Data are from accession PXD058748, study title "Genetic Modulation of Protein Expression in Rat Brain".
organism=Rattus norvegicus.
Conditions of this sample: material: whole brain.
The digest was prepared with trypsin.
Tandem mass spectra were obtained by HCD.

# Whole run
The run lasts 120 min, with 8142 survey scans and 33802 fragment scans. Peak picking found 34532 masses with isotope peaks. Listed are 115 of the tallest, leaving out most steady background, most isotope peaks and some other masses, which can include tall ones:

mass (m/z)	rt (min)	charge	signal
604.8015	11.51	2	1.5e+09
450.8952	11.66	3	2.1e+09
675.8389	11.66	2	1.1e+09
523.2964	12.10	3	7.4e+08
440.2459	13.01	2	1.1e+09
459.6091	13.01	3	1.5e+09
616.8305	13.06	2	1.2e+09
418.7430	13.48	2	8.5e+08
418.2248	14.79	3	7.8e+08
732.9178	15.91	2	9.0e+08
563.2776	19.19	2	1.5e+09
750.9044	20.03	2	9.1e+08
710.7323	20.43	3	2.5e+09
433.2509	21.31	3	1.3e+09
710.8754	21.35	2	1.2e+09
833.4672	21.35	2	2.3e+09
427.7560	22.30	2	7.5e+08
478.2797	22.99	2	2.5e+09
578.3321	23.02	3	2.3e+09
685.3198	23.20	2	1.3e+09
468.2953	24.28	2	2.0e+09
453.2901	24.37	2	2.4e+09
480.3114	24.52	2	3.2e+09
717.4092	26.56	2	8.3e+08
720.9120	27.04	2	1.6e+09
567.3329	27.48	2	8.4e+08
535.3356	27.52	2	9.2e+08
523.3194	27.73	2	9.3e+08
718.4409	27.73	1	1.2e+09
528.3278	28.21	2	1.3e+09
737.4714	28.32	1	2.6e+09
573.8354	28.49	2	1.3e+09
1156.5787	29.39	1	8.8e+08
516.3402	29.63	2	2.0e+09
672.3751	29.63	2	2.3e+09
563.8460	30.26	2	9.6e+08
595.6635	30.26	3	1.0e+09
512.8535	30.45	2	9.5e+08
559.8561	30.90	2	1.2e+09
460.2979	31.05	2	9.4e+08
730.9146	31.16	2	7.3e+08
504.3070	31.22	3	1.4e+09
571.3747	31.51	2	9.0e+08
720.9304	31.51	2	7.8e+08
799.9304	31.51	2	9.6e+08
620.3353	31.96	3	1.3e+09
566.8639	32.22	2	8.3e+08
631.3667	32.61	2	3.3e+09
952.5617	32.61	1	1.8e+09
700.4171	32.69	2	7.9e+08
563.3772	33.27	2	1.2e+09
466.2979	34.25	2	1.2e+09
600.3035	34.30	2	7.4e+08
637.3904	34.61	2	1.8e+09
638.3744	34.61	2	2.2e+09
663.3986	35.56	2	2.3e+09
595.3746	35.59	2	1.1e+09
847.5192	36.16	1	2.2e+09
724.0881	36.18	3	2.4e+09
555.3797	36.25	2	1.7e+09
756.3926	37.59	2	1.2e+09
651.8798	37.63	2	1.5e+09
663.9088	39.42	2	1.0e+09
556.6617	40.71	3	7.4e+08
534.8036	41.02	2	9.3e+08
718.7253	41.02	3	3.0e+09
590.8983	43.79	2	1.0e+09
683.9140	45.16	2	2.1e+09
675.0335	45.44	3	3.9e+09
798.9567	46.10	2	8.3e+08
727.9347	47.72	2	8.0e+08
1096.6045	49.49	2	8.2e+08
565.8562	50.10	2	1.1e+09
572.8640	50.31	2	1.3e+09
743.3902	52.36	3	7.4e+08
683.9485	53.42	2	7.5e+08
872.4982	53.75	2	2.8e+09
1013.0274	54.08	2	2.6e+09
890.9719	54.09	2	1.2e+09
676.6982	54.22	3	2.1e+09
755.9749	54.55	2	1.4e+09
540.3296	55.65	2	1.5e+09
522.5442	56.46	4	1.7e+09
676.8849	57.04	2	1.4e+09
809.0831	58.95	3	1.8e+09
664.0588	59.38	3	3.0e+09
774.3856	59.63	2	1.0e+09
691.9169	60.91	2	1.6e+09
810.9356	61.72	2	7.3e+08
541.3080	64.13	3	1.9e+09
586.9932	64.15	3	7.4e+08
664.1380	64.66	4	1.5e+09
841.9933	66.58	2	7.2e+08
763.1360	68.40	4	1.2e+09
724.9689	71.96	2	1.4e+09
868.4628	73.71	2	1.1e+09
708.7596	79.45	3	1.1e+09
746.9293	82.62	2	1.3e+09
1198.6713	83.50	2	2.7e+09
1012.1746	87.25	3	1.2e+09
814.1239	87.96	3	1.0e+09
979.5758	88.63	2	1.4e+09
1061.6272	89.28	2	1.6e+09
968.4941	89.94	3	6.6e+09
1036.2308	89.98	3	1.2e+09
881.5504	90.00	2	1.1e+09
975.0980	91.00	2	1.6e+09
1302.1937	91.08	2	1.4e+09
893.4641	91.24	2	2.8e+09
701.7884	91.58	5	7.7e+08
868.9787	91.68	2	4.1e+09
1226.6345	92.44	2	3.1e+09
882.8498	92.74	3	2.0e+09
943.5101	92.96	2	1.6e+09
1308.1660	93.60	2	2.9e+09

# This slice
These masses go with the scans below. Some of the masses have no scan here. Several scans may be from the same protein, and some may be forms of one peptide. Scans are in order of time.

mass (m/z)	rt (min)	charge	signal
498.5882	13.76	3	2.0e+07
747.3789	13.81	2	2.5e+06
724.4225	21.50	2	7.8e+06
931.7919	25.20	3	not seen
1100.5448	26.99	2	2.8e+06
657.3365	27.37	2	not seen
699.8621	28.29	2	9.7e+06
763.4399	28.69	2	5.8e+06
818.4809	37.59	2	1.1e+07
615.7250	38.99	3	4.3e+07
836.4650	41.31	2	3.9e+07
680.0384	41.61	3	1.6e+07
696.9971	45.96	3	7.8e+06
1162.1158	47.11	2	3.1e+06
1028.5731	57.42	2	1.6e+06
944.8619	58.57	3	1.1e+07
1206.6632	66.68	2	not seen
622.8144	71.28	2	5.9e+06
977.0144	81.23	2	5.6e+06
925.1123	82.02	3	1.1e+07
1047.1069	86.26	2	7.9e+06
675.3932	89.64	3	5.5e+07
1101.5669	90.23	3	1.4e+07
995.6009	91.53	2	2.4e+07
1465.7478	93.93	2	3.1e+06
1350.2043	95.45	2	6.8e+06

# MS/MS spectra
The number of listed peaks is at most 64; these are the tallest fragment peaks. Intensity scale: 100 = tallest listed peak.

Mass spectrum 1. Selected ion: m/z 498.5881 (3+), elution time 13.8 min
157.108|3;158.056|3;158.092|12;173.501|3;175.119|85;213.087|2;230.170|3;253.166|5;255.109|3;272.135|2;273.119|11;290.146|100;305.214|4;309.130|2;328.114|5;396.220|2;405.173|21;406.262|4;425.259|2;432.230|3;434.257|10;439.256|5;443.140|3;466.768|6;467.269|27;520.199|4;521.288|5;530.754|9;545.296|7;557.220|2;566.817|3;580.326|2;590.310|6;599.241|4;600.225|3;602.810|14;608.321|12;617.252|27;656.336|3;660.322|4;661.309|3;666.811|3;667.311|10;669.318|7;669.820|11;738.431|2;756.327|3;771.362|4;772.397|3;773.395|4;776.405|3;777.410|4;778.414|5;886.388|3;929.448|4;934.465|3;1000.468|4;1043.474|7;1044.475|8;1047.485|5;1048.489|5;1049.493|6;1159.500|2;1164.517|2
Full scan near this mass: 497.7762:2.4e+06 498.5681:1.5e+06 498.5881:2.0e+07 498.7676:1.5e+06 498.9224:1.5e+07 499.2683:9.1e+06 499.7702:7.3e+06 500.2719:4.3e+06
Peak annotations: 290.15 [y(2)]; 175.12 [y(1)]; 617.25 [y(5)]; 405.17 [y(3)]; 602.81 [b(8)++]; 608.32 [b(3)]; 158.09 [y(1)-NH3]; 273.12 [y(2)-NH3]; 434.26 [b(1)]; 530.75 [y(9)++]; 1044.48 [y(9)-NH3 13C]; 1043.47 [y(9)-NH3]; 545.30 [b(7)++]; 590.31 [b(3)-H2O]; 521.29 [b(2)]; 439.26 [b(5)++]; 328.11 [PDD internal]; 520.20 [y(4)]; 599.24 [y(5)-H2O]; 660.32 [b(9)++]; 406.26 [a(1)]; 305.21 [tag ion]; 600.23 [y(5)-NH3]; 443.14 [PDDD internal]; 756.33 [y(6)-NH3]; 157.11 [y(1)-H2O]; 580.33 [a(3)]; 309.13 [y(5)++]; 272.14 [y(2)-H2O]; 213.09 [PD internal]
Ranking:
* [TMTpro]-ESSLRPDDDR: firm

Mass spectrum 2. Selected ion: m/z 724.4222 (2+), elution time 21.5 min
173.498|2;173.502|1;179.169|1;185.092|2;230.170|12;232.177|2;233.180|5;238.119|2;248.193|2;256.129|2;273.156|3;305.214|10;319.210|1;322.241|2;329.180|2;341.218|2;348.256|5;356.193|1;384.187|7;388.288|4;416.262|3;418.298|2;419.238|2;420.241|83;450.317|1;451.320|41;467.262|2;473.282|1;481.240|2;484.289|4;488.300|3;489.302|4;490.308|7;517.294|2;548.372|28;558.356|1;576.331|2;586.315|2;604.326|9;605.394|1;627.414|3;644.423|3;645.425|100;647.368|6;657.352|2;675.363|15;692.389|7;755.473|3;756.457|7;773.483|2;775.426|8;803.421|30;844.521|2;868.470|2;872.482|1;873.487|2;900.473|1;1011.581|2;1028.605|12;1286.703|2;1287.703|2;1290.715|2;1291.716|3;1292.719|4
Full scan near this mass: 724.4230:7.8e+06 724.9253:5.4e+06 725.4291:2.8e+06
Peak annotations: 645.43 [y(3)]; 420.24 [b(1)]; 451.32 [y(1)]; 803.42 [b(5)]; 548.37 [y(2)]; 675.36 [b(4)]; 1028.61 [y(7)]; 305.21 [tag ion]; 604.33 [b(3)]; 775.43 [a(5)]; 384.19 [PSAQ internal]; 756.46 [y(4)-NH3]; 647.37 [a(4)]; 489.30 [a(2)]; 627.41 [y(3)-H2O]; 755.47 [y(4)-H2O]; 256.13 [PSA internal]; 576.33 [a(3)]; 238.12 [PSA-H2O internal]; 481.24 [PSAQP internal]; 586.32 [b(3)-H2O]; 657.35 [b(4)-H2O]; 773.48 [y(4)]; 517.29 [b(2)]; 1011.58 [y(7)-NH3]; 185.09 [PS internal]; 844.52 [y(5)]; 872.48 [a(6)]; 900.47 [b(6)]
Ranking:
* [TMTpro]-DPSAQPPK[TMTpro]: firm

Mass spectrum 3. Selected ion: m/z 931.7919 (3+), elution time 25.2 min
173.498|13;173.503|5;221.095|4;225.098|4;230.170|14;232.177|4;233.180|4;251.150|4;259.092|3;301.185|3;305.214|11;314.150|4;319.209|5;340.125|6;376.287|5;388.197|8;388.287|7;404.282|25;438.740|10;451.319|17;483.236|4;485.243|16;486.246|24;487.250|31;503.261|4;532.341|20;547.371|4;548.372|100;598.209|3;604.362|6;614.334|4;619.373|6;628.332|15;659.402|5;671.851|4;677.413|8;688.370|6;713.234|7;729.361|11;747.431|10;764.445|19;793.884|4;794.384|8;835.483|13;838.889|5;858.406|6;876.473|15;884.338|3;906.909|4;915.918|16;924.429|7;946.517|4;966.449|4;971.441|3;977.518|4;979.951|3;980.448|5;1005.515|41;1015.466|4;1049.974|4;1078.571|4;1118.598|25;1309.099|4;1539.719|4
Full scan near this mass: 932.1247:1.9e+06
Peak annotations: 548.37 [y(2)]; 1005.52 [b(6)]; 1118.60 [b(7)]; 404.28 [b(1)]; 532.34 [b(2)]; 764.45 [y(4)]; 451.32 [y(1)]; 915.92 [b(13)++]; 876.47 [b(5)]; 628.33 [b(8)++]; 835.48 [y(5)]; 305.21 [tag ion]; 729.36 [b(10)++]; 747.43 [b(4)]; 677.41 [y(3)]; 340.13 [HSD internal]; 619.37 [b(3)]; 858.41 [b(12)++]; 980.45 [b(14)++ 13C]; 659.40 [y(3)-H2O]; 376.29 [a(1)]; 1078.57 [y(7)]; 977.52 [a(6)]; 906.91 [b(13)-H2O++]; 946.52 [y(6)-NH3]; 1049.97 [b(16)-H2O++]; 793.88 [b(11)++]; 225.10 [HS internal]; 251.15 [IH internal]; 671.85 [b(9)++]; 1015.47 [b(15)++]; 979.95 [b(14)++]; 259.09 [EE internal]; 971.44 [b(14)-NH3++]
Ranking:
* [TMTpro]-VQSQEEIHSDEEDQASEPK[TMTpro]: firm

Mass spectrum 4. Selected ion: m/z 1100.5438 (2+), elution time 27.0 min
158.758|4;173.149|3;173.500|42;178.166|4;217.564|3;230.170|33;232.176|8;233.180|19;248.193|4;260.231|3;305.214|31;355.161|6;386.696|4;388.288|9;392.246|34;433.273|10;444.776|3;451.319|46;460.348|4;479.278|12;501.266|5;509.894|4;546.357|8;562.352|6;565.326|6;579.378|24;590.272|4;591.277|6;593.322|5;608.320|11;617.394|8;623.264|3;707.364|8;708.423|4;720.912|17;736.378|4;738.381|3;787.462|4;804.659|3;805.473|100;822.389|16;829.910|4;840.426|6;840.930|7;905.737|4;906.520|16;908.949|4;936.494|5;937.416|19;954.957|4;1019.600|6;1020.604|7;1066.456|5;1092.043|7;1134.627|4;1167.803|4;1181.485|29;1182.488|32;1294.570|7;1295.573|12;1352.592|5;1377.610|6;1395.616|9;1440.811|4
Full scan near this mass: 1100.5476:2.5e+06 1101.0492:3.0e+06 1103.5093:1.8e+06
Peak annotations: 805.47 [y(4)]; 451.32 [y(1)]; 392.25 [b(1)]; 1182.49 [b(8) 13C]; 305.21 [tag ion]; 1181.49 [b(8)]; 579.38 [y(2)]; 937.42 [b(6)]; 822.39 [b(5)]; 906.52 [y(5)]; 479.28 [b(2)]; 1395.62 [b(10)]; 707.36 [b(4)]; 1294.57 [b(9)]; 1020.60 [y(6) 13C]; 562.35 [y(2)-NH3]; 1019.60 [y(6)]; 1377.61 [b(10)-H2O]; 565.33 [a(3)]; 355.16 [PEQ internal]; 593.32 [b(3)]; 1066.46 [b(7)]; 708.42 [y(3)]; 1134.63 [y(7)]; 787.46 [y(4)-H2O]
Ranking:
* [TMTpro]-SSNNDDEDLTPEQK[TMTpro]: firm

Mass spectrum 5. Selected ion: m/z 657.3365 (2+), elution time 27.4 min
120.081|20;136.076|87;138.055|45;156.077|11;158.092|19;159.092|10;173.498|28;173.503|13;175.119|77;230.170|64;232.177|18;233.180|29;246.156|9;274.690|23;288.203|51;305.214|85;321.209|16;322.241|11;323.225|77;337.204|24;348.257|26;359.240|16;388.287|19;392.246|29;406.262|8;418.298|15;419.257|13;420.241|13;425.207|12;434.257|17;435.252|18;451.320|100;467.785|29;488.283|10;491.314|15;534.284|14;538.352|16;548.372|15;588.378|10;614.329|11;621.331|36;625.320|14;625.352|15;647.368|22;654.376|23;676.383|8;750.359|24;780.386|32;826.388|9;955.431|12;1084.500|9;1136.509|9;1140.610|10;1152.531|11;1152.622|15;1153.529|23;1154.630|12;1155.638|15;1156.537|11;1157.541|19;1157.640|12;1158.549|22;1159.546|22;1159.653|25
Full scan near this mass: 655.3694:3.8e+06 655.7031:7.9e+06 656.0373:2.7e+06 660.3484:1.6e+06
Peak annotations: 136.08 [imm Y]; 305.21 [tag ion]; 175.12 [y(1)]; 780.39 [y(6)]; 158.09 [y(1)-NH3]; 359.24 [y(3)]; 534.28 [b(2)]; 419.26 [b(1)]; 955.43 [b(5)]; 488.28 [y(4)]; 826.39 [b(4)]; 246.16 [y(2)]
Ranking:
* [TMTpro]-NDYEELAR: firm

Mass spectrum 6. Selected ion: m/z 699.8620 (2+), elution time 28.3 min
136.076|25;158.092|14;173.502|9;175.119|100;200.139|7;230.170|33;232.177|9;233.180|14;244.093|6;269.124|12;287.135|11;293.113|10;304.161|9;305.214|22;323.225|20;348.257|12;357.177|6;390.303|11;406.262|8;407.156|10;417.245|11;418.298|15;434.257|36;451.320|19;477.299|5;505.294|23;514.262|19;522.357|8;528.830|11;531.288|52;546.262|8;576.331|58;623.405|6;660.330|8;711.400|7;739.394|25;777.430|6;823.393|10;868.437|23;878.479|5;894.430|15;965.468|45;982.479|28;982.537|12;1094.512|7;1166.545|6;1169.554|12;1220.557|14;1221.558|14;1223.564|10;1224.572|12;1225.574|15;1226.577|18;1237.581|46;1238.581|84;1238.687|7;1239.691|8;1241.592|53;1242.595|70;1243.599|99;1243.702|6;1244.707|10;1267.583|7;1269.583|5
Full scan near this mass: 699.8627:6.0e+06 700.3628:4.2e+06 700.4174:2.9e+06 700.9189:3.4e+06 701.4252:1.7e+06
Peak annotations: 175.12 [y(1)]; 576.33 [b(3)]; 531.29 [y(4)]; 965.47 [y(8)]; 434.26 [b(1)]; 982.48 [b(6)]; 136.08 [imm Y]; 739.39 [b(4)]; 868.44 [b(5)]; 505.29 [b(2)]; 305.21 [tag ion]; 514.26 [y(4)-NH3]; 894.43 [y(7)]; 158.09 [y(1)-NH3]; 417.25 [y(3)]; 287.14 [y(2)-NH3]; 823.39 [y(6)]; 293.11 [YE internal]; 407.16 [YEN internal]; 304.16 [y(2)]; 660.33 [y(5)]; 406.26 [a(1)]; 711.40 [a(4)]; 244.09 [EN internal]; 357.18 [ENL internal]; 477.30 [a(2)]
Ranking:
* [TMTpro]-EAAYENLER: firm

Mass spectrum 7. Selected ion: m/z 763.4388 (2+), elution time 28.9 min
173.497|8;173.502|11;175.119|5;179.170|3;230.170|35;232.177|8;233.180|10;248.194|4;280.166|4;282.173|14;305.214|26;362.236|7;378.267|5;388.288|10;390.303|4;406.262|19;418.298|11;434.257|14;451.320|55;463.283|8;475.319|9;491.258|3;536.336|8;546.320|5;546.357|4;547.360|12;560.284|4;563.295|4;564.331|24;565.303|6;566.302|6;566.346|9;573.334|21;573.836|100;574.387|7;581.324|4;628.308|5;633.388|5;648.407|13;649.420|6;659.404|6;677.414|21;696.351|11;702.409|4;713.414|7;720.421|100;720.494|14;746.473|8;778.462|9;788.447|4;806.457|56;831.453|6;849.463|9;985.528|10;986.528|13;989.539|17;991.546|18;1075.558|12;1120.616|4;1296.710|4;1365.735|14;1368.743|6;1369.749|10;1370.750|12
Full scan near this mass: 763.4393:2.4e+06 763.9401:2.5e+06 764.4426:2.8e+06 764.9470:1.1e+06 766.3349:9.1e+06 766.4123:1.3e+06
Peak annotations: 720.42 [y(4)]; 806.46 [b(5)]; 451.32 [y(1)]; 305.21 [tag ion]; 564.33 [b(3)]; 677.41 [b(4)]; 406.26 [b(1)]; 1075.56 [b(8)]; 849.46 [y(5)]; 778.46 [a(5)]; 566.35 [y(2)]; 463.28 [b(2)]; 536.34 [a(3)]; 831.45 [y(5)-H2O]; 649.42 [a(4)]; 659.40 [b(4)-H2O]; 378.27 [a(1)]; 546.32 [b(3)-H2O]; 1120.62 [y(8)]; 788.45 [b(5)-H2O]; 702.41 [y(4)-H2O]
Ranking:
* [TMTpro]-TGTLEPGDK[TMTpro]: firm

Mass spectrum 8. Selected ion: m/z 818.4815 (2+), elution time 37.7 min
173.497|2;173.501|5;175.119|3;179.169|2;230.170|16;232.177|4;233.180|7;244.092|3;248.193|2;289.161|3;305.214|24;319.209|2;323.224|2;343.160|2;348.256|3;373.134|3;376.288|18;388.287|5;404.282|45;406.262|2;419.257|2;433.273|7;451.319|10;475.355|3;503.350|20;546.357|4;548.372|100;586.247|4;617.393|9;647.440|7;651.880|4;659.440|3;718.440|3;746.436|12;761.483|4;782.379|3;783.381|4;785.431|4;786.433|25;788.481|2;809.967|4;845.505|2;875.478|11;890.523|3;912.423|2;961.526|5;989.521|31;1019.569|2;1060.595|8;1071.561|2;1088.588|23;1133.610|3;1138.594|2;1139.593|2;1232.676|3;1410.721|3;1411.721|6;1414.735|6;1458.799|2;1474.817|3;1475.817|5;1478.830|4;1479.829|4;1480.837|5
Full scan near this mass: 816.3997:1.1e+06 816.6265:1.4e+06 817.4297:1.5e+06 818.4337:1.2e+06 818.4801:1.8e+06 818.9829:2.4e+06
Peak annotations: 548.37 [y(2)]; 404.28 [b(1)]; 989.52 [b(6)]; 305.21 [tag ion]; 1088.59 [b(7)]; 503.35 [b(2)]; 376.29 [a(1)]; 746.44 [b(4)]; 875.48 [b(5)]; 451.32 [y(1)]; 617.39 [b(3)]; 1060.60 [a(7)]; 647.44 [y(3)]; 961.53 [a(6)]; 761.48 [y(4)]; 809.97 [precursor-NH3++]; 890.52 [y(5)]; 718.44 [a(4)]; 475.36 [a(2)]; 244.09 [NE internal]; 1232.68 [y(8)]; 1133.61 [y(7)]; 373.13 [NEE internal]; 1019.57 [y(6)]; 1071.56 [b(7)-NH3]; 343.16 [VNE internal]
Ranking:
* [TMTpro]-VVNEENVPK[TMTpro]: firm

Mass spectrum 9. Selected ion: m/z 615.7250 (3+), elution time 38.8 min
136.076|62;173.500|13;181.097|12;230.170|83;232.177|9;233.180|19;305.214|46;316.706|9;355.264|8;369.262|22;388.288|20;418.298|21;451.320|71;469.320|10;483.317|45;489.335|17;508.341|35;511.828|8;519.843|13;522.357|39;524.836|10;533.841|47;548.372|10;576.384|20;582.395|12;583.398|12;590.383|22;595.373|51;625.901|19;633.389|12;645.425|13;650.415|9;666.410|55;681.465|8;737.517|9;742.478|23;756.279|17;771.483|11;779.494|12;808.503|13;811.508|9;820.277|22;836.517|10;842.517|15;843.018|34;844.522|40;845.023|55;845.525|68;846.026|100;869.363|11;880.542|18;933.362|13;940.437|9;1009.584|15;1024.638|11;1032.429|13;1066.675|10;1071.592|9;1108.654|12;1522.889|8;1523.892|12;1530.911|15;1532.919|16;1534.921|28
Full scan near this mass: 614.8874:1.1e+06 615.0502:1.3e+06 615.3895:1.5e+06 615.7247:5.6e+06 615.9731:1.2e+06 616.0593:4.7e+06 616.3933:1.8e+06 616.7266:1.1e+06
Peak annotations: 451.32 [y(1)]; 666.41 [y(4)]; 595.37 [y(3)]; 533.84 [b(4)++]; 305.21 [tag ion]; 483.32 [b(3)++]; 508.34 [y(2)]; 590.38 [b(5)++]; 369.26 [b(1)++]; 625.90 [b(6)++]; 880.54 [y(6)]; 1009.58 [y(7)]; 1108.65 [y(8)]; 779.49 [y(5)]; 524.84 [b(4)-H2O++]; 1066.68 [b(4)]; 737.52 [b(1)]
Ranking:
* [TMTpro]-K[TMTpro]VETIASGK[TMTpro]: firm

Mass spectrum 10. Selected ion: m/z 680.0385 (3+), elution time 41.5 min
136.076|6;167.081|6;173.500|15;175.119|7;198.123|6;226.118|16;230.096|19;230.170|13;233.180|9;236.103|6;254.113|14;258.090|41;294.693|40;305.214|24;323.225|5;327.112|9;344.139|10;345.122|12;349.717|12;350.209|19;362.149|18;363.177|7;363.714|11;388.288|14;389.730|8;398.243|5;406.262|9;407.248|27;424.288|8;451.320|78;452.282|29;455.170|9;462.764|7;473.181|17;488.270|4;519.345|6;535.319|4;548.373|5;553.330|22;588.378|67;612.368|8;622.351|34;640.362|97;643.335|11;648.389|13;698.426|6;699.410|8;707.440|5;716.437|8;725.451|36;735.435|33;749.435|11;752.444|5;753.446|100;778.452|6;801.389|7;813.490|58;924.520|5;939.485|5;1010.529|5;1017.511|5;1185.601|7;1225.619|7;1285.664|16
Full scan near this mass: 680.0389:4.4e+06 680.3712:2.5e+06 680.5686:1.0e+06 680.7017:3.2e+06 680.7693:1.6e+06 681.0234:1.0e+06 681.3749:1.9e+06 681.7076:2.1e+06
Peak annotations: 753.45 [b(4)]; 640.36 [b(3)]; 451.32 [y(1)]; 588.38 [y(2)]; 813.49 [y(4)]; 258.09 [PC[Carbamidomethyl] internal]; 294.69 [y(2)++]; 725.45 [a(4)]; 622.35 [b(3)-H2O]; 735.44 [b(4)-H2O]; 452.28 [b(1)]; 407.25 [y(4)++]; 305.21 [tag ion]; 553.33 [b(2)]; 350.21 [y(3)-NH3++]; 230.10 [PC[Carbamidomethyl]-CO internal]; 473.18 [PC[Carbamidomethyl]SQ internal]; 226.12 [QP internal]; 1285.66 [y(8)]; 345.12 [PC[Carbamidomethyl]S internal]; 643.34 [y(8)++]; 327.11 [PC[Carbamidomethyl]S-H2O internal]; 612.37 [a(3)]; 716.44 [y(3)]; 699.41 [y(3)-NH3]; 424.29 [a(1)]; 462.76 [y(5)-NH3++]; 363.18 [PQH internal]; 1225.62 [b(8)]; 198.12 [QP-CO internal]; 698.43 [y(3)-H2O]; 1010.53 [b(6)]; 924.52 [y(5)-NH3]; 535.32 [b(2)-H2O]
Ranking:
* [TMTpro]-FTSIPC[Carbamidomethyl]SQPQHK[TMTpro]: firm

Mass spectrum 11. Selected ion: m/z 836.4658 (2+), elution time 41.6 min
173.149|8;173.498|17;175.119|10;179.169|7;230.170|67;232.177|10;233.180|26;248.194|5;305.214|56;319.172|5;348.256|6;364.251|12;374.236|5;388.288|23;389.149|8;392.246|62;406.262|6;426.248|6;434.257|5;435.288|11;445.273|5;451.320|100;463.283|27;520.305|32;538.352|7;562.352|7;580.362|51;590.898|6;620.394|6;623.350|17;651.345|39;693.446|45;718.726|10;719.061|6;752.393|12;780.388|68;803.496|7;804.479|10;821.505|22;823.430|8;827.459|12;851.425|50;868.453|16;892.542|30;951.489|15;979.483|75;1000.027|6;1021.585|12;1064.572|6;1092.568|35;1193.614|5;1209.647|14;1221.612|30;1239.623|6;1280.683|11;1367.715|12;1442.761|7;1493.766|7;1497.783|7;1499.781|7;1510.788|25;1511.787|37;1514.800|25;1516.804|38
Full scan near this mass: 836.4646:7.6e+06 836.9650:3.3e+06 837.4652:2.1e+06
Peak annotations: 451.32 [y(1)]; 979.48 [b(7)]; 780.39 [b(5)]; 392.25 [b(1)]; 305.21 [tag ion]; 580.36 [y(2)]; 851.43 [b(6)]; 693.45 [y(3)]; 651.35 [b(4)]; 1092.57 [b(8)]; 520.31 [b(3)]; 892.54 [y(5)]; 1221.61 [b(9)]; 463.28 [b(2)]; 821.51 [y(4)]; 623.35 [a(4)]; 951.49 [a(7)]; 1209.65 [y(8)]; 827.46 [precursor-H2O++]; 1021.59 [y(6)]; 752.39 [a(5)]; 364.25 [a(1)]; 435.29 [a(2)]; 1280.68 [y(9)]; 804.48 [y(4)-NH3]; 389.15 [AGME internal]; 823.43 [a(6)]; 803.50 [y(4)-H2O]; 562.35 [y(2)-H2O]; 1064.57 [a(8)]; 1193.61 [a(9)]; 445.27 [b(2)-H2O]
Ranking:
* [TMTpro]-SAGMEAQLEK[TMTpro]: firm

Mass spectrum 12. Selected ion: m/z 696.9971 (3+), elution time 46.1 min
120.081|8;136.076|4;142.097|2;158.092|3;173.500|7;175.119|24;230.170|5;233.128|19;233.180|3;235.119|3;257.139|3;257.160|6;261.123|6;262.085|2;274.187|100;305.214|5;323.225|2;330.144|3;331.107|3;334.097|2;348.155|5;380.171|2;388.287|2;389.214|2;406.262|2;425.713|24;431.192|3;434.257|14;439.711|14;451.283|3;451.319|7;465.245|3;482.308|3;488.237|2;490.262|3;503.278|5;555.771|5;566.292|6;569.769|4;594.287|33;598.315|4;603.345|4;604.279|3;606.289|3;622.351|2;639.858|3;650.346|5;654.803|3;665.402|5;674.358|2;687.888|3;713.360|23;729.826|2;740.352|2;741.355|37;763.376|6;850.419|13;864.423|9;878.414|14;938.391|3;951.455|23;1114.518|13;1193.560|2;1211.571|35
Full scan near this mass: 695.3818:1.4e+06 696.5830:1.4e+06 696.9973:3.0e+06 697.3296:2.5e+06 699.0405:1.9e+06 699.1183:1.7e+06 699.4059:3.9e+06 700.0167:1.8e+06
Peak annotations: 274.19 [y(2)]; 741.36 [b(3)]; 1211.57 [y(10)]; 594.29 [b(2)]; 175.12 [y(1)]; 713.36 [a(3)]; 951.46 [y(8)]; 233.13 [PY-CO internal]; 439.71 [b(4)++]; 878.41 [b(4)]; 434.26 [b(1)]; 1114.52 [y(9)]; 850.42 [a(4)]; 864.42 [y(7)]; 120.08 [imm F]; 261.12 [PY internal]; 257.16 [y(2)-NH3]; 763.38 [y(6)]; 566.29 [a(2)]; 348.16 [PYS internal]; 305.21 [tag ion]; 603.35 [y(5)]; 569.77 [b(6)++]; 136.08 [imm Y]; 490.26 [y(4)]; 158.09 [y(1)-NH3]; 604.28 [b(7)-H2O++]; 654.80 [b(8)-H2O++]; 235.12 [HP internal]; 606.29 [y(10)++]; 330.14 [PYS-H2O internal]; 488.24 [b(5)++]; 406.26 [a(1)]; 1193.56 [y(10)-H2O]; 262.09 [TC[Carbamidomethyl] internal]; 389.21 [y(3)]
Ranking:
* [TMTpro]-EC[Carbamidomethyl]FHPYSTC[Carbamidomethyl]ITDVR: firm

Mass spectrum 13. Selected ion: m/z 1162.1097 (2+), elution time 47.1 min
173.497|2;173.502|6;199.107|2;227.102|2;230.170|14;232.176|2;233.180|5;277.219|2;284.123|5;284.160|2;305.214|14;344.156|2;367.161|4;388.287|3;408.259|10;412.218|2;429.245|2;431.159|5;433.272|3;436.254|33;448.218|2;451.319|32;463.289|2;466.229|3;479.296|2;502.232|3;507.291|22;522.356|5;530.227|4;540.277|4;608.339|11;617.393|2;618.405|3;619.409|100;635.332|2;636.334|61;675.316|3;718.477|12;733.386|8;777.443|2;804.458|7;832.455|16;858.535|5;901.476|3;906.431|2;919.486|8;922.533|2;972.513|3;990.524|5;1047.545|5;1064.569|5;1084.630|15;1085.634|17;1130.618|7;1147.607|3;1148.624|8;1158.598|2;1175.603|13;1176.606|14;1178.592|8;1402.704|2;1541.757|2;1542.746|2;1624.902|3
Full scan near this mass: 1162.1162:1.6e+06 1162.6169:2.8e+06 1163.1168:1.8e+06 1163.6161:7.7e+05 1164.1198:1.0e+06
Peak annotations: 619.41 [y(3)]; 636.33 [b(3)]; 436.25 [b(1)]; 451.32 [y(1)]; 507.29 [b(2)]; 1085.63 [y(8)-CH4SO 13C]; 832.46 [b(5)]; 1084.63 [y(8)-CH4SO]; 305.21 [tag ion]; 1176.61 [b(9) 13C]; 1175.60 [b(9)]; 718.48 [y(4)]; 608.34 [a(3)]; 408.26 [a(1)]; 1148.62 [y(8)]; 733.39 [b(4)]; 919.49 [b(6)]; 1130.62 [y(8)-H2O]; 804.46 [a(5)]; 1047.55 [b(8)]; 990.52 [b(7)]; 522.36 [y(2)]; 431.16 [PEGM[Oxidation] internal]; 858.54 [y(6)-CH4SO]; 284.12 [PEG internal]; 540.28 [PVSAGQ internal]; 530.23 [PEGM[Oxidation]V internal]; 901.48 [b(6)-H2O]; 972.51 [b(7)-H2O]; 1147.61 [a(9)]; 479.30 [a(2)]; 922.53 [y(6)]; 344.16 [SAGQ internal]; 1541.76 [b(13)-CH4SO]; 199.11 [EP-CO internal]; 284.16 [PVS internal]; 227.10 [EP internal]; 412.22 [PVSAG internal]
Ranking:
* [TMTpro]-MAEPVSAGQPEGM[Oxidation]VPAK[TMTpro]: good

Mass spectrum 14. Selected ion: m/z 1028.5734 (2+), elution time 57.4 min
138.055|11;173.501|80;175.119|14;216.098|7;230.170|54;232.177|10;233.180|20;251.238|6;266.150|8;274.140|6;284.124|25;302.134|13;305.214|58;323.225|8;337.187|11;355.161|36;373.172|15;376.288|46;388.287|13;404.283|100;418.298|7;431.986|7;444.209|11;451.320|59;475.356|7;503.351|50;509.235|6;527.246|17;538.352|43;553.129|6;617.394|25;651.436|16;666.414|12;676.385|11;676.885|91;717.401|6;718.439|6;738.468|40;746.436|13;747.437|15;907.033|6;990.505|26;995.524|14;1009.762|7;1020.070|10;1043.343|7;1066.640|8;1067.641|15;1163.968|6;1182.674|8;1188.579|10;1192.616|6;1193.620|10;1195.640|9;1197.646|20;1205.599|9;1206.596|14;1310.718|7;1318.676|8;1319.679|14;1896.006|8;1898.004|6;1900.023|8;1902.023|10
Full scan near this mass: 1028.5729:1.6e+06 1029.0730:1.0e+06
Peak annotations: 404.28 [b(1)]; 451.32 [y(1)]; 305.21 [tag ion]; 503.35 [b(2)]; 376.29 [a(1)]; 538.35 [y(2)]; 738.47 [y(4)]; 990.51 [b(6)]; 617.39 [b(3)]; 651.44 [y(3)]; 746.44 [b(4)]; 444.21 [DSQL internal]; 1188.58 [b(8)-NH3]; 1020.07 [precursor-NH3++]; 1205.60 [b(8)]; 1318.68 [b(9)]; 1066.64 [y(7)]; 475.36 [a(2)]; 1310.72 [y(9)]; 718.44 [a(4)]
Ranking:
* [TMTpro]-VVNEEDSQLSLSK[TMTpro]: firm

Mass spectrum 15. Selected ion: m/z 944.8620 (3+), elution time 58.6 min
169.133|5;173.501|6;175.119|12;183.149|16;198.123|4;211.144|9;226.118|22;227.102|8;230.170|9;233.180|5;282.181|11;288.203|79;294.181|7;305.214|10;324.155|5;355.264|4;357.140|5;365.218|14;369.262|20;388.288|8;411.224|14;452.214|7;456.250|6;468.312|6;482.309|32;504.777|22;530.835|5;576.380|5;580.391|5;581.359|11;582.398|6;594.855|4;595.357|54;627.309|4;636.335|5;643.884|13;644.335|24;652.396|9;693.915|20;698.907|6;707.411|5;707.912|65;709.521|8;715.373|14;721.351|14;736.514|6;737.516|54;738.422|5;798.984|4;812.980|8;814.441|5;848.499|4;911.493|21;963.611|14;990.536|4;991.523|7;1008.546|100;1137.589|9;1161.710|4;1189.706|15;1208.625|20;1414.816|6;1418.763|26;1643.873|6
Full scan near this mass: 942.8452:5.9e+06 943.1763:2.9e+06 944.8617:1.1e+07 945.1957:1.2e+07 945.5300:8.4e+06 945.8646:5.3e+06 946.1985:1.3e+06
Peak annotations: 1008.55 [y(10)]; 288.20 [y(2)]; 707.91 [b(7)++]; 737.52 [b(1)]; 595.36 [b(5)++]; 482.31 [b(3)++]; 1418.76 [y(14)]; 644.34 [y(6)]; 504.78 [y(10)++]; 226.12 [PQ internal]; 911.49 [y(9)]; 369.26 [b(1)++]; 1208.63 [y(12)]; 183.15 [PI-CO internal]; 1189.71 [b(5)]; 963.61 [b(3)]; 715.37 [y(7)]; 411.22 [PIAE internal]; 365.22 [PPVA internal]; 643.88 [b(6)++]; 175.12 [y(1)]; 282.18 [PIA internal]; 305.21 [tag ion]; 211.14 [PI internal]; 1137.59 [y(11)]; 812.98 [b(9)++]; 227.10 [PE internal]; 709.52 [a(1)]; 452.21 [PEPQ internal]; 991.52 [y(10)-NH3]; 294.18 [PPV internal]; 1643.87 [y(16)]; 456.25 [y(9)++]; 698.91 [b(7)-H2O++]; 1414.82 [b(7)]; 814.44 [y(8)]; 324.16 [PEP internal]; 530.84 [b(4)++]; 357.14 [PSGD internal]; 636.34 [PQPIAE internal]; 990.54 [y(10)-H2O]; 627.31 [y(6)-NH3]; 1161.71 [a(5)]; 198.12 [PQ-CO internal]; 848.50 [b(10)++]
Ranking:
* [TMTpro]-K[TMTpro]PEPEPQPIAEPPVAPSGDLR: firm

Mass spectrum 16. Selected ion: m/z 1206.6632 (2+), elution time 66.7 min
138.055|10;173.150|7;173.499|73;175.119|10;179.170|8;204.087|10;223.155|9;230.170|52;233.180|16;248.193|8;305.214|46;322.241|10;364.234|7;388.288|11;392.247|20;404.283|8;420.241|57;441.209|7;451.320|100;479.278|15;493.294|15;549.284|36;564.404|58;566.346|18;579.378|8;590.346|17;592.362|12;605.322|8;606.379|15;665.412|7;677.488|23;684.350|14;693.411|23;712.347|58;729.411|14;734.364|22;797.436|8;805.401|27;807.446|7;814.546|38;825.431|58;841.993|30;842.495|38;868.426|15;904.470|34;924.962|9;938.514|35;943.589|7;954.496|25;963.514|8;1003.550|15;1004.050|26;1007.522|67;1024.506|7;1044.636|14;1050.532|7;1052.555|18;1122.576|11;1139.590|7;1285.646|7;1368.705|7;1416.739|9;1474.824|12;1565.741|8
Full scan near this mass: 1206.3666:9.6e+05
Peak annotations: 451.32 [y(1)]; 825.43 [b(4)]; 564.40 [y(2)]; 712.35 [b(3)]; 420.24 [b(1)]; 305.21 [tag ion]; 814.55 [y(4)]; 842.50 [y(12)-H2O++ 13C]; 549.28 [b(2)]; 938.51 [b(5)]; 841.99 [y(12)-H2O++]; 677.49 [y(3)]; 392.25 [a(1)]; 1052.56 [b(6)]; 868.43 [b(12)++]; 1044.64 [y(6)]; 684.35 [a(3)]; 1474.82 [y(10)]; 924.96 [b(13)++]; 797.44 [a(4)]; 1139.59 [b(7)]; 943.59 [y(5)]; 1368.71 [b(9)]; 364.23 [HII internal]
Ranking:
* [TMTpro]-DEYLINSQTTEHIIK[TMTpro]: firm

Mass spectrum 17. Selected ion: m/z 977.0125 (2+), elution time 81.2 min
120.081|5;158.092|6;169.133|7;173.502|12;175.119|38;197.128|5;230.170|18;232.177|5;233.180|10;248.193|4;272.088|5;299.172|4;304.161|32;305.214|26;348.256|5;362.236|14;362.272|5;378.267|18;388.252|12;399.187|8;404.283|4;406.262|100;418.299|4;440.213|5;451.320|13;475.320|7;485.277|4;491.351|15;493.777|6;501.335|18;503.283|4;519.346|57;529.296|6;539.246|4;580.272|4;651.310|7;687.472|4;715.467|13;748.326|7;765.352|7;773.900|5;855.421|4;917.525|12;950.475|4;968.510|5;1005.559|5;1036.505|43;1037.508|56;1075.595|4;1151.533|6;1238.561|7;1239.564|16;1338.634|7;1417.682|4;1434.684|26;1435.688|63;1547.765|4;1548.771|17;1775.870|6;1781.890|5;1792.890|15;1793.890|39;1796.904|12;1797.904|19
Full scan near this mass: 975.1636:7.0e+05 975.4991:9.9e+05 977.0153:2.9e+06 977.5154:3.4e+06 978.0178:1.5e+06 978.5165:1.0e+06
Peak annotations: 406.26 [b(1)]; 519.35 [b(2)]; 1036.51 [y(9)]; 175.12 [y(1)]; 304.16 [y(2)]; 305.21 [tag ion]; 1434.68 [y(13)]; 378.27 [a(1)]; 501.34 [b(2)-H2O]; 491.35 [a(2)]; 715.47 [b(4)]; 917.53 [b(6)]; 399.19 [PVSD internal]; 748.33 [y(6)-NH3]; 651.31 [y(5)]; 169.13 [PV-CO internal]; 1238.56 [y(11)]; 765.35 [y(6)]; 158.09 [y(1)-NH3]; 1151.53 [y(10)]; 120.08 [imm F]; 968.51 [precursor-NH3++]; 197.13 [PV internal]; 1075.60 [b(8)]; 687.47 [a(4)]; 580.27 [y(4)]; 1547.77 [y(14)]; 299.17 [ALN internal]
Ranking:
* [TMTpro]-TLPVSDSALNAFEER: firm

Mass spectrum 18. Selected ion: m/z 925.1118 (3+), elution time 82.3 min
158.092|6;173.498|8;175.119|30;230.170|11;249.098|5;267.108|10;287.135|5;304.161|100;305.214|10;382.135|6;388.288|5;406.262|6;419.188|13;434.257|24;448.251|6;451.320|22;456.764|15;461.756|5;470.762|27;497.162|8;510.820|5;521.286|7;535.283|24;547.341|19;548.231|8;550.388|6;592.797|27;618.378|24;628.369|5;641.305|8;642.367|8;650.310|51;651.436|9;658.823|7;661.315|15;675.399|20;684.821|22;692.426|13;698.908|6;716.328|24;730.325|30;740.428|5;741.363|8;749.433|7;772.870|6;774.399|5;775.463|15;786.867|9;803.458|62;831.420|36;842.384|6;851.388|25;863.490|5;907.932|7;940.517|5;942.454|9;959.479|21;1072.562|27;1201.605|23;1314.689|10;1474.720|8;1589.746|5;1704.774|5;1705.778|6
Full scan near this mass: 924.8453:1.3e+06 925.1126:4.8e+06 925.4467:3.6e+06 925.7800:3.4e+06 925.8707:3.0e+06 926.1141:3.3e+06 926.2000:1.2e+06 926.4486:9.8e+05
Peak annotations: 304.16 [y(2)]; 803.46 [b(5)]; 650.31 [b(9)++]; 831.42 [y(7)]; 175.12 [y(1)]; 730.33 [b(10)++]; 592.80 [b(8)++]; 470.76 [b(6)++]; 1072.56 [y(9)]; 851.39 [b(12)++]; 535.28 [b(7)++]; 434.26 [b(1)]; 618.38 [b(3)]; 1201.61 [y(10)]; 959.48 [y(8)]; 675.40 [b(4)]; 547.34 [b(2)]; 661.32 [y(5)]; 775.46 [a(5)]; 419.19 [y(3)]; 1314.69 [y(11)]; 305.21 [tag ion]; 267.11 [HE internal]; 942.45 [y(8)-NH3]; 786.87 [b(11)++]; 548.23 [y(4)]; 497.16 [HEDD internal]; 1474.72 [y(12)]; 641.31 [b(9)-H2O++]; 907.93 [b(13)++]; 1705.78 [y(14) 13C]; 382.14 [HED internal]; 158.09 [y(1)-NH3]; 842.38 [b(12)-H2O++]; 406.26 [a(1)]; 249.10 [HE-H2O internal]; 940.52 [b(6)]; 287.14 [y(2)-NH3]; 461.76 [b(6)-H2O++]; 774.40 [y(6)]; 1589.75 [y(13)]; 1704.77 [y(14)]
Ranking:
* [TMTpro]-ELAGQHEDDC[Carbamidomethyl]LELQGLLEDER: firm

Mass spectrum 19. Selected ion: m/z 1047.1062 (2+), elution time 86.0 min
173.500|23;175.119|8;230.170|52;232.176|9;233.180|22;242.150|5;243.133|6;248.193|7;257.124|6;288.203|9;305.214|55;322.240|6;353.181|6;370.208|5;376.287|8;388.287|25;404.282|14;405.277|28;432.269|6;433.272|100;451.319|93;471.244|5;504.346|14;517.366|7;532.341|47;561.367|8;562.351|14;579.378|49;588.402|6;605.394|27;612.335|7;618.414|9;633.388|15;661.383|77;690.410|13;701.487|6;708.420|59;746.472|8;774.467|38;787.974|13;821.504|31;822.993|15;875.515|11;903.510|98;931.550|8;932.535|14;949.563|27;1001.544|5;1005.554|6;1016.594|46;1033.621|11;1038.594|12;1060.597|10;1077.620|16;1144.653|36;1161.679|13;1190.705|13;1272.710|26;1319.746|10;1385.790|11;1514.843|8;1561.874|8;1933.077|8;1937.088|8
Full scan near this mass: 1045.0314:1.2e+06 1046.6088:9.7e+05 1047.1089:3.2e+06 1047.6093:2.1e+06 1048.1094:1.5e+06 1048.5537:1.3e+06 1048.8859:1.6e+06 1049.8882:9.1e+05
Peak annotations: 433.27 [b(1)]; 903.51 [b(5)]; 451.32 [y(1)]; 661.38 [b(3)]; 708.42 [y(3)]; 305.21 [tag ion]; 579.38 [y(2)]; 532.34 [b(2)]; 1016.59 [b(6)]; 774.47 [b(4)]; 1144.65 [b(7)]; 821.50 [y(4)]; 405.28 [a(1)]; 949.56 [y(5)]; 1272.71 [b(8)]; 1077.62 [y(6)]; 633.39 [a(3)]; 562.35 [y(2)-NH3]; 504.35 [a(2)]; 932.54 [y(5)-NH3]; 1190.71 [y(7)]; 690.41 [y(3)-H2O]; 1038.59 [precursor-NH3++]; 875.52 [a(5)]; 1385.79 [b(9)]; 1319.75 [y(8)]; 1060.60 [y(6)-NH3]; 746.47 [a(4)]; 1514.84 [b(10)]; 561.37 [y(2)-H2O]; 931.55 [y(5)-H2O]; 1561.87 [y(10)]; 243.13 [EL internal]; 257.12 [QQ internal]; 471.24 [VELE internal]; 370.21 [LQQ internal]; 242.15 [LQ internal]
Ranking:
* [TMTpro]-QVELELQQIEQK[TMTpro]: firm

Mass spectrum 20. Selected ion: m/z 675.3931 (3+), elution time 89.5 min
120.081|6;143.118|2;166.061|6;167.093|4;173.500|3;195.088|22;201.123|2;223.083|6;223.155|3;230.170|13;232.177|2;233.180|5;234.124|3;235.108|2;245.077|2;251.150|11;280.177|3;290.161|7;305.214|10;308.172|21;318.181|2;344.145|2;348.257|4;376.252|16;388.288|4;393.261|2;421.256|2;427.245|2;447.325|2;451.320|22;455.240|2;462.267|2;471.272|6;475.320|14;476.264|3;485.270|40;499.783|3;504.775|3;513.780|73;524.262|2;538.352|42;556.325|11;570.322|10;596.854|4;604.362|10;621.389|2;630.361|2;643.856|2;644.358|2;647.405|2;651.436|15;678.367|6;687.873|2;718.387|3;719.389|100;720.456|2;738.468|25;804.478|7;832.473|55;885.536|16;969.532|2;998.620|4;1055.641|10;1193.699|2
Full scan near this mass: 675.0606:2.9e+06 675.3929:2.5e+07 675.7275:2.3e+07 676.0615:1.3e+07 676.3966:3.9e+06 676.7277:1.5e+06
Peak annotations: 719.39 [b(4)]; 513.78 [b(7)++]; 832.47 [b(5)]; 538.35 [y(2)]; 485.27 [b(6)++]; 738.47 [y(4)]; 195.09 [HG internal]; 451.32 [y(1)]; 308.17 [IHG internal]; 885.54 [y(5)]; 376.25 [b(1)]; 651.44 [y(3)]; 475.32 [b(2)]; 251.15 [IH internal]; 570.32 [b(8)++]; 1055.64 [y(7)]; 305.21 [tag ion]; 604.36 [b(3)]; 804.48 [a(5)]; 120.08 [imm F]; 678.37 [b(10)-H2O++]; 998.62 [y(6)]; 167.09 [HG-CO internal]; 348.26 [a(1)]; 596.85 [y(8)++]; 476.26 [b(6)-H2O++]; 504.78 [b(7)-H2O++]; 223.16 [IH-CO internal]; 235.11 [FS internal]; 344.15 [VED internal]; 644.36 [b(9)++ 13C]; 421.26 [IHGL internal]; 455.24 [HGLF internal]; 201.12 [SL internal]; 643.86 [b(9)++]; 969.53 [b(6)]; 720.46 [y(4)-H2O]; 245.08 [ED internal]; 447.33 [a(2)]; 318.18 [GLF internal]
Ranking:
* [TMTpro]-AVEDIHGLFSLSK[TMTpro]: firm

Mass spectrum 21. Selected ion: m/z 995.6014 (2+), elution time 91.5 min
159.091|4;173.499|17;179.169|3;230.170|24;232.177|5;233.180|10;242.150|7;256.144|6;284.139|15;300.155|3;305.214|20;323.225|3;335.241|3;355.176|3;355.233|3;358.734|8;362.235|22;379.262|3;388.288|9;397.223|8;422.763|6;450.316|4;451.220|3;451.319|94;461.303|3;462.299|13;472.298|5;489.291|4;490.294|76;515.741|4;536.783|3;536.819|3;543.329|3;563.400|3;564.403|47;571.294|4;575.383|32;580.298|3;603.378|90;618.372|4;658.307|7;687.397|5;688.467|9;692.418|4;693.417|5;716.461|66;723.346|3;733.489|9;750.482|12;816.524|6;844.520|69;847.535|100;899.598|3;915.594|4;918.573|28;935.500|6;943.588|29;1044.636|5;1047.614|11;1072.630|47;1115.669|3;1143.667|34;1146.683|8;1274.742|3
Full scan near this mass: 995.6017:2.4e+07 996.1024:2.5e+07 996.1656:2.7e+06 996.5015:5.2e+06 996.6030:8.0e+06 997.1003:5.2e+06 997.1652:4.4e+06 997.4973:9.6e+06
Peak annotations: 847.54 [y(4)]; 451.32 [y(1)]; 603.38 [b(3)]; 490.29 [b(2)]; 844.52 [b(5)]; 716.46 [b(4)]; 1072.63 [b(7)]; 564.40 [y(2)]; 1143.67 [b(8)]; 575.38 [a(3)]; 943.59 [b(6)]; 918.57 [y(5)]; 362.24 [b(1)]; 305.21 [tag ion]; 284.14 [PW internal]; 462.30 [a(2)]; 750.48 [y(3)]; 1047.61 [y(6)]; 688.47 [a(4)]; 1146.68 [y(7)]; 397.22 [PWI internal]; 242.15 [QI internal]; 256.14 [PW-CO internal]; 816.52 [a(5)]; 1044.64 [a(7)]; 915.59 [a(6)]; 159.09 [imm W]; 355.18 [APW internal]; 1115.67 [a(8)]; 300.16 [VEA internal]; 355.23 [QII internal]; 1274.74 [y(8)]
Ranking:
* [TMTpro]-GQIIQVEAPWIK[TMTpro]: firm

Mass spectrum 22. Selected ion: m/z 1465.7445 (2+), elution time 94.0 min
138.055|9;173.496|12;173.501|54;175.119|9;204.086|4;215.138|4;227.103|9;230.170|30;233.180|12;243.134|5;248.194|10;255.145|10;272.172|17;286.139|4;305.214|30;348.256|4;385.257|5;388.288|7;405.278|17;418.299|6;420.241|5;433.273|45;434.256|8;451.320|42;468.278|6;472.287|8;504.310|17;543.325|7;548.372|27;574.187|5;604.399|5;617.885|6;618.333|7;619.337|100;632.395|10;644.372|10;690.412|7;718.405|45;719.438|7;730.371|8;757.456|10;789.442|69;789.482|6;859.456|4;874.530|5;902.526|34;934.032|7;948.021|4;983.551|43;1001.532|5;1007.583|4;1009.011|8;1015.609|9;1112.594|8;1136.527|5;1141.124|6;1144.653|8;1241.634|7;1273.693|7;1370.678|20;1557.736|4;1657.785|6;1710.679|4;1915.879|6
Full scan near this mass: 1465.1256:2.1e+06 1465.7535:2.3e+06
Peak annotations: 619.34 [b(3)]; 789.44 [b(5)]; 718.41 [b(4)]; 433.27 [b(1)]; 983.55 [y(9)]; 902.53 [b(6)]; 305.21 [tag ion]; 1370.68 [y(12)]; 272.17 [y(2)]; 405.28 [a(1)]; 504.31 [b(2)]; 757.46 [y(7)]; 255.15 [y(2)-NH3]; 644.37 [y(6)]; 227.10 [EP internal]; 1015.61 [b(7)]; 175.12 [y(1)]; 1144.65 [b(8)]; 1112.59 [y(10)]; 472.29 [y(4)]; 543.33 [y(5)]; 1241.63 [y(11)]; 690.41 [a(4)]; 1273.69 [b(9)]; 1657.79 [y(15)]; 1915.88 [y(17)]; 874.53 [a(6)]; 385.26 [y(3)]; 243.13 [LE internal]; 215.14 [LT internal]; 286.14 [ADV internal]
Ranking:
* [TMTpro]-QADVALLEETADEEEPELTASLPR: firm

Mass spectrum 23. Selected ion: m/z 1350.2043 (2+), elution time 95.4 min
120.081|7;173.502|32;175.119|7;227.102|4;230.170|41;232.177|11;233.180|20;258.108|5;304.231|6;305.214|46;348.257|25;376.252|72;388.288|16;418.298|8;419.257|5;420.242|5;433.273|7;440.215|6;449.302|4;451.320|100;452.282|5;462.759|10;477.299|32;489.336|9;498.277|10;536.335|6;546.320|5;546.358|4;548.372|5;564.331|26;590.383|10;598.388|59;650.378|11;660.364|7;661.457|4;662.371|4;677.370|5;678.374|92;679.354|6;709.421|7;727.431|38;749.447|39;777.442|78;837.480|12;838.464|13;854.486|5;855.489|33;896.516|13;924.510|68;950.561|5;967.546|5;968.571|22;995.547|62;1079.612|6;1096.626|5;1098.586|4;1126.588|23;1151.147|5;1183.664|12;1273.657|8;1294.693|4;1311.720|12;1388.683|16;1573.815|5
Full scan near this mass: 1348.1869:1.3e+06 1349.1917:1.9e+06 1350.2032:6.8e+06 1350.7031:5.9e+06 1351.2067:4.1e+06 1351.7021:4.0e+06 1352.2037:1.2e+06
Peak annotations: 451.32 [y(1)]; 678.37 [b(4)]; 777.44 [b(5)]; 376.25 [b(1)]; 924.51 [b(6)]; 995.55 [b(7)]; 598.39 [y(2)]; 305.21 [tag ion]; 749.45 [a(5)]; 727.43 [y(3)]; 855.49 [y(4)]; 477.30 [b(2)]; 564.33 [b(3)]; 348.26 [a(1)]; 1126.59 [b(8)]; 968.57 [y(5)]; 1388.68 [b(10)]; 896.52 [a(6)]; 838.46 [y(4)-NH3]; 837.48 [y(4)-H2O]; 1311.72 [y(8)]; 1183.66 [y(7)]; 650.38 [a(4)]; 1273.66 [b(9)]; 120.08 [imm F]; 709.42 [y(3)-H2O]; 660.36 [b(4)-H2O]; 536.34 [a(3)]; 1079.61 [y(6)-NH3]; 950.56 [y(5)-H2O]; 1096.63 [y(6)]; 967.55 [a(7)]; 1573.82 [y(10)]; 546.32 [b(3)-H2O]; 258.11 [QE internal]; 1294.69 [y(8)-NH3]; 449.30 [a(2)]; 1098.59 [a(8)]
Ranking:
* [TMTpro]-ATSNVFAMFDQSQIQEFK[TMTpro]: firm

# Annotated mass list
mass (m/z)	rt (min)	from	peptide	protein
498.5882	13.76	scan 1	[TMTpro]-ESSLRPDDDR	Eif3a
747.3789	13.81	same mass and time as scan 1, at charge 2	[TMTpro]-ESSLRPDDDR	Eif3a
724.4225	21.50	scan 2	[TMTpro]-DPSAQPPK[TMTpro]	Zc3h18
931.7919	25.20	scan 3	[TMTpro]-VQSQEEIHSDEEDQASEPK[TMTpro]	Zc3h18
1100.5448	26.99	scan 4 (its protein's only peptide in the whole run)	[TMTpro]-SSNNDDEDLTPEQK[TMTpro]	Tcf4 (rests on one peptide)
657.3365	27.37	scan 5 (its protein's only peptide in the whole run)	[TMTpro]-NDYEELAR	Trpc1 (rests on one peptide)
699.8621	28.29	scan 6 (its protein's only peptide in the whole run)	[TMTpro]-EAAYENLER	Mia2 (rests on one peptide)
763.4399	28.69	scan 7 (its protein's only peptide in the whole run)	[TMTpro]-TGTLEPGDK[TMTpro]	Grip2 (rests on one peptide)
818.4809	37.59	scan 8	[TMTpro]-VVNEENVPK[TMTpro]	Cttnbp2
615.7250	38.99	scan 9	[TMTpro]-K[TMTpro]VETIASGK[TMTpro]	Gprin1
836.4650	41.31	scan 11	[TMTpro]-SAGMEAQLEK[TMTpro]	Cttnbp2
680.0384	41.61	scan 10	[TMTpro]-FTSIPC[Carbamidomethyl]SQPQHK[TMTpro]	Arhgap35
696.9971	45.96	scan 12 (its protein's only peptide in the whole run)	[TMTpro]-EC[Carbamidomethyl]FHPYSTC[Carbamidomethyl]ITDVR	Nanp (rests on one peptide)
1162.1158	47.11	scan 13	[TMTpro]-MAEPVSAGQPEGM[Oxidation]VPAK[TMTpro]	Gprin1
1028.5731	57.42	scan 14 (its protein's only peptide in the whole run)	[TMTpro]-VVNEEDSQLSLSK[TMTpro]	Dnttip2 (rests on one peptide)
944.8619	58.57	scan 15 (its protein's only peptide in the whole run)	[TMTpro]-K[TMTpro]PEPEPQPIAEPPVAPSGDLR	Tbc1d22a (rests on one peptide)
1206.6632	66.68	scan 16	[TMTpro]-DEYLINSQTTEHIIK[TMTpro]	Iars2
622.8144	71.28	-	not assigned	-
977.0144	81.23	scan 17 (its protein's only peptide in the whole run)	[TMTpro]-TLPVSDSALNAFEER	C8g (rests on one peptide)
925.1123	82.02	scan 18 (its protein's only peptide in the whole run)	[TMTpro]-ELAGQHEDDC[Carbamidomethyl]LELQGLLEDER	Ccdc136 (rests on one peptide)
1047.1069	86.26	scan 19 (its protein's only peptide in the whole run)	[TMTpro]-QVELELQQIEQK[TMTpro]	Vps52 (rests on one peptide)
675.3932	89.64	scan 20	[TMTpro]-AVEDIHGLFSLSK[TMTpro]	Eif3a
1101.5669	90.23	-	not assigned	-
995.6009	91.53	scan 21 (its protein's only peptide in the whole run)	[TMTpro]-GQIIQVEAPWIK[TMTpro]	Dao (rests on one peptide)
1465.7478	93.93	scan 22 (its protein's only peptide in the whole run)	[TMTpro]-QADVALLEETADEEEPELTASLPR	Trim32 (rests on one peptide)
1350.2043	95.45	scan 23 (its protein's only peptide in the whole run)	[TMTpro]-ATSNVFAMFDQSQIQEFK[TMTpro]	Rlc-a (or a close relative) (rests on one peptide)

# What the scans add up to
- Scans 1 and 20: 2 peptides of Eukaryotic translation initiation factor 3 subunit A (Eif3a, Q1JU68). These scans cover residues 252-264 and 947-956 of its 1354 residues.
- Scans 2 and 3: 2 peptides of Zinc finger CCCH domain-containing protein 18 (Zc3h18, Q6TQE1). These scans cover residues 55-73 and 768-775 of its 947 residues.
- Scans 8 and 11: 2 peptides of Cortactin-binding protein 2 (Cttnbp2, Q2IBD4). These scans cover residues 219-228 and 587-595 of its 1649 residues.
- Scans 9 and 13: 2 peptides of G protein-regulated inducer of neurite outgrowth 1 (Gprin1, A0A8I6AJM0). These scans cover residues 187-195 and 312-328 of its 914 residues.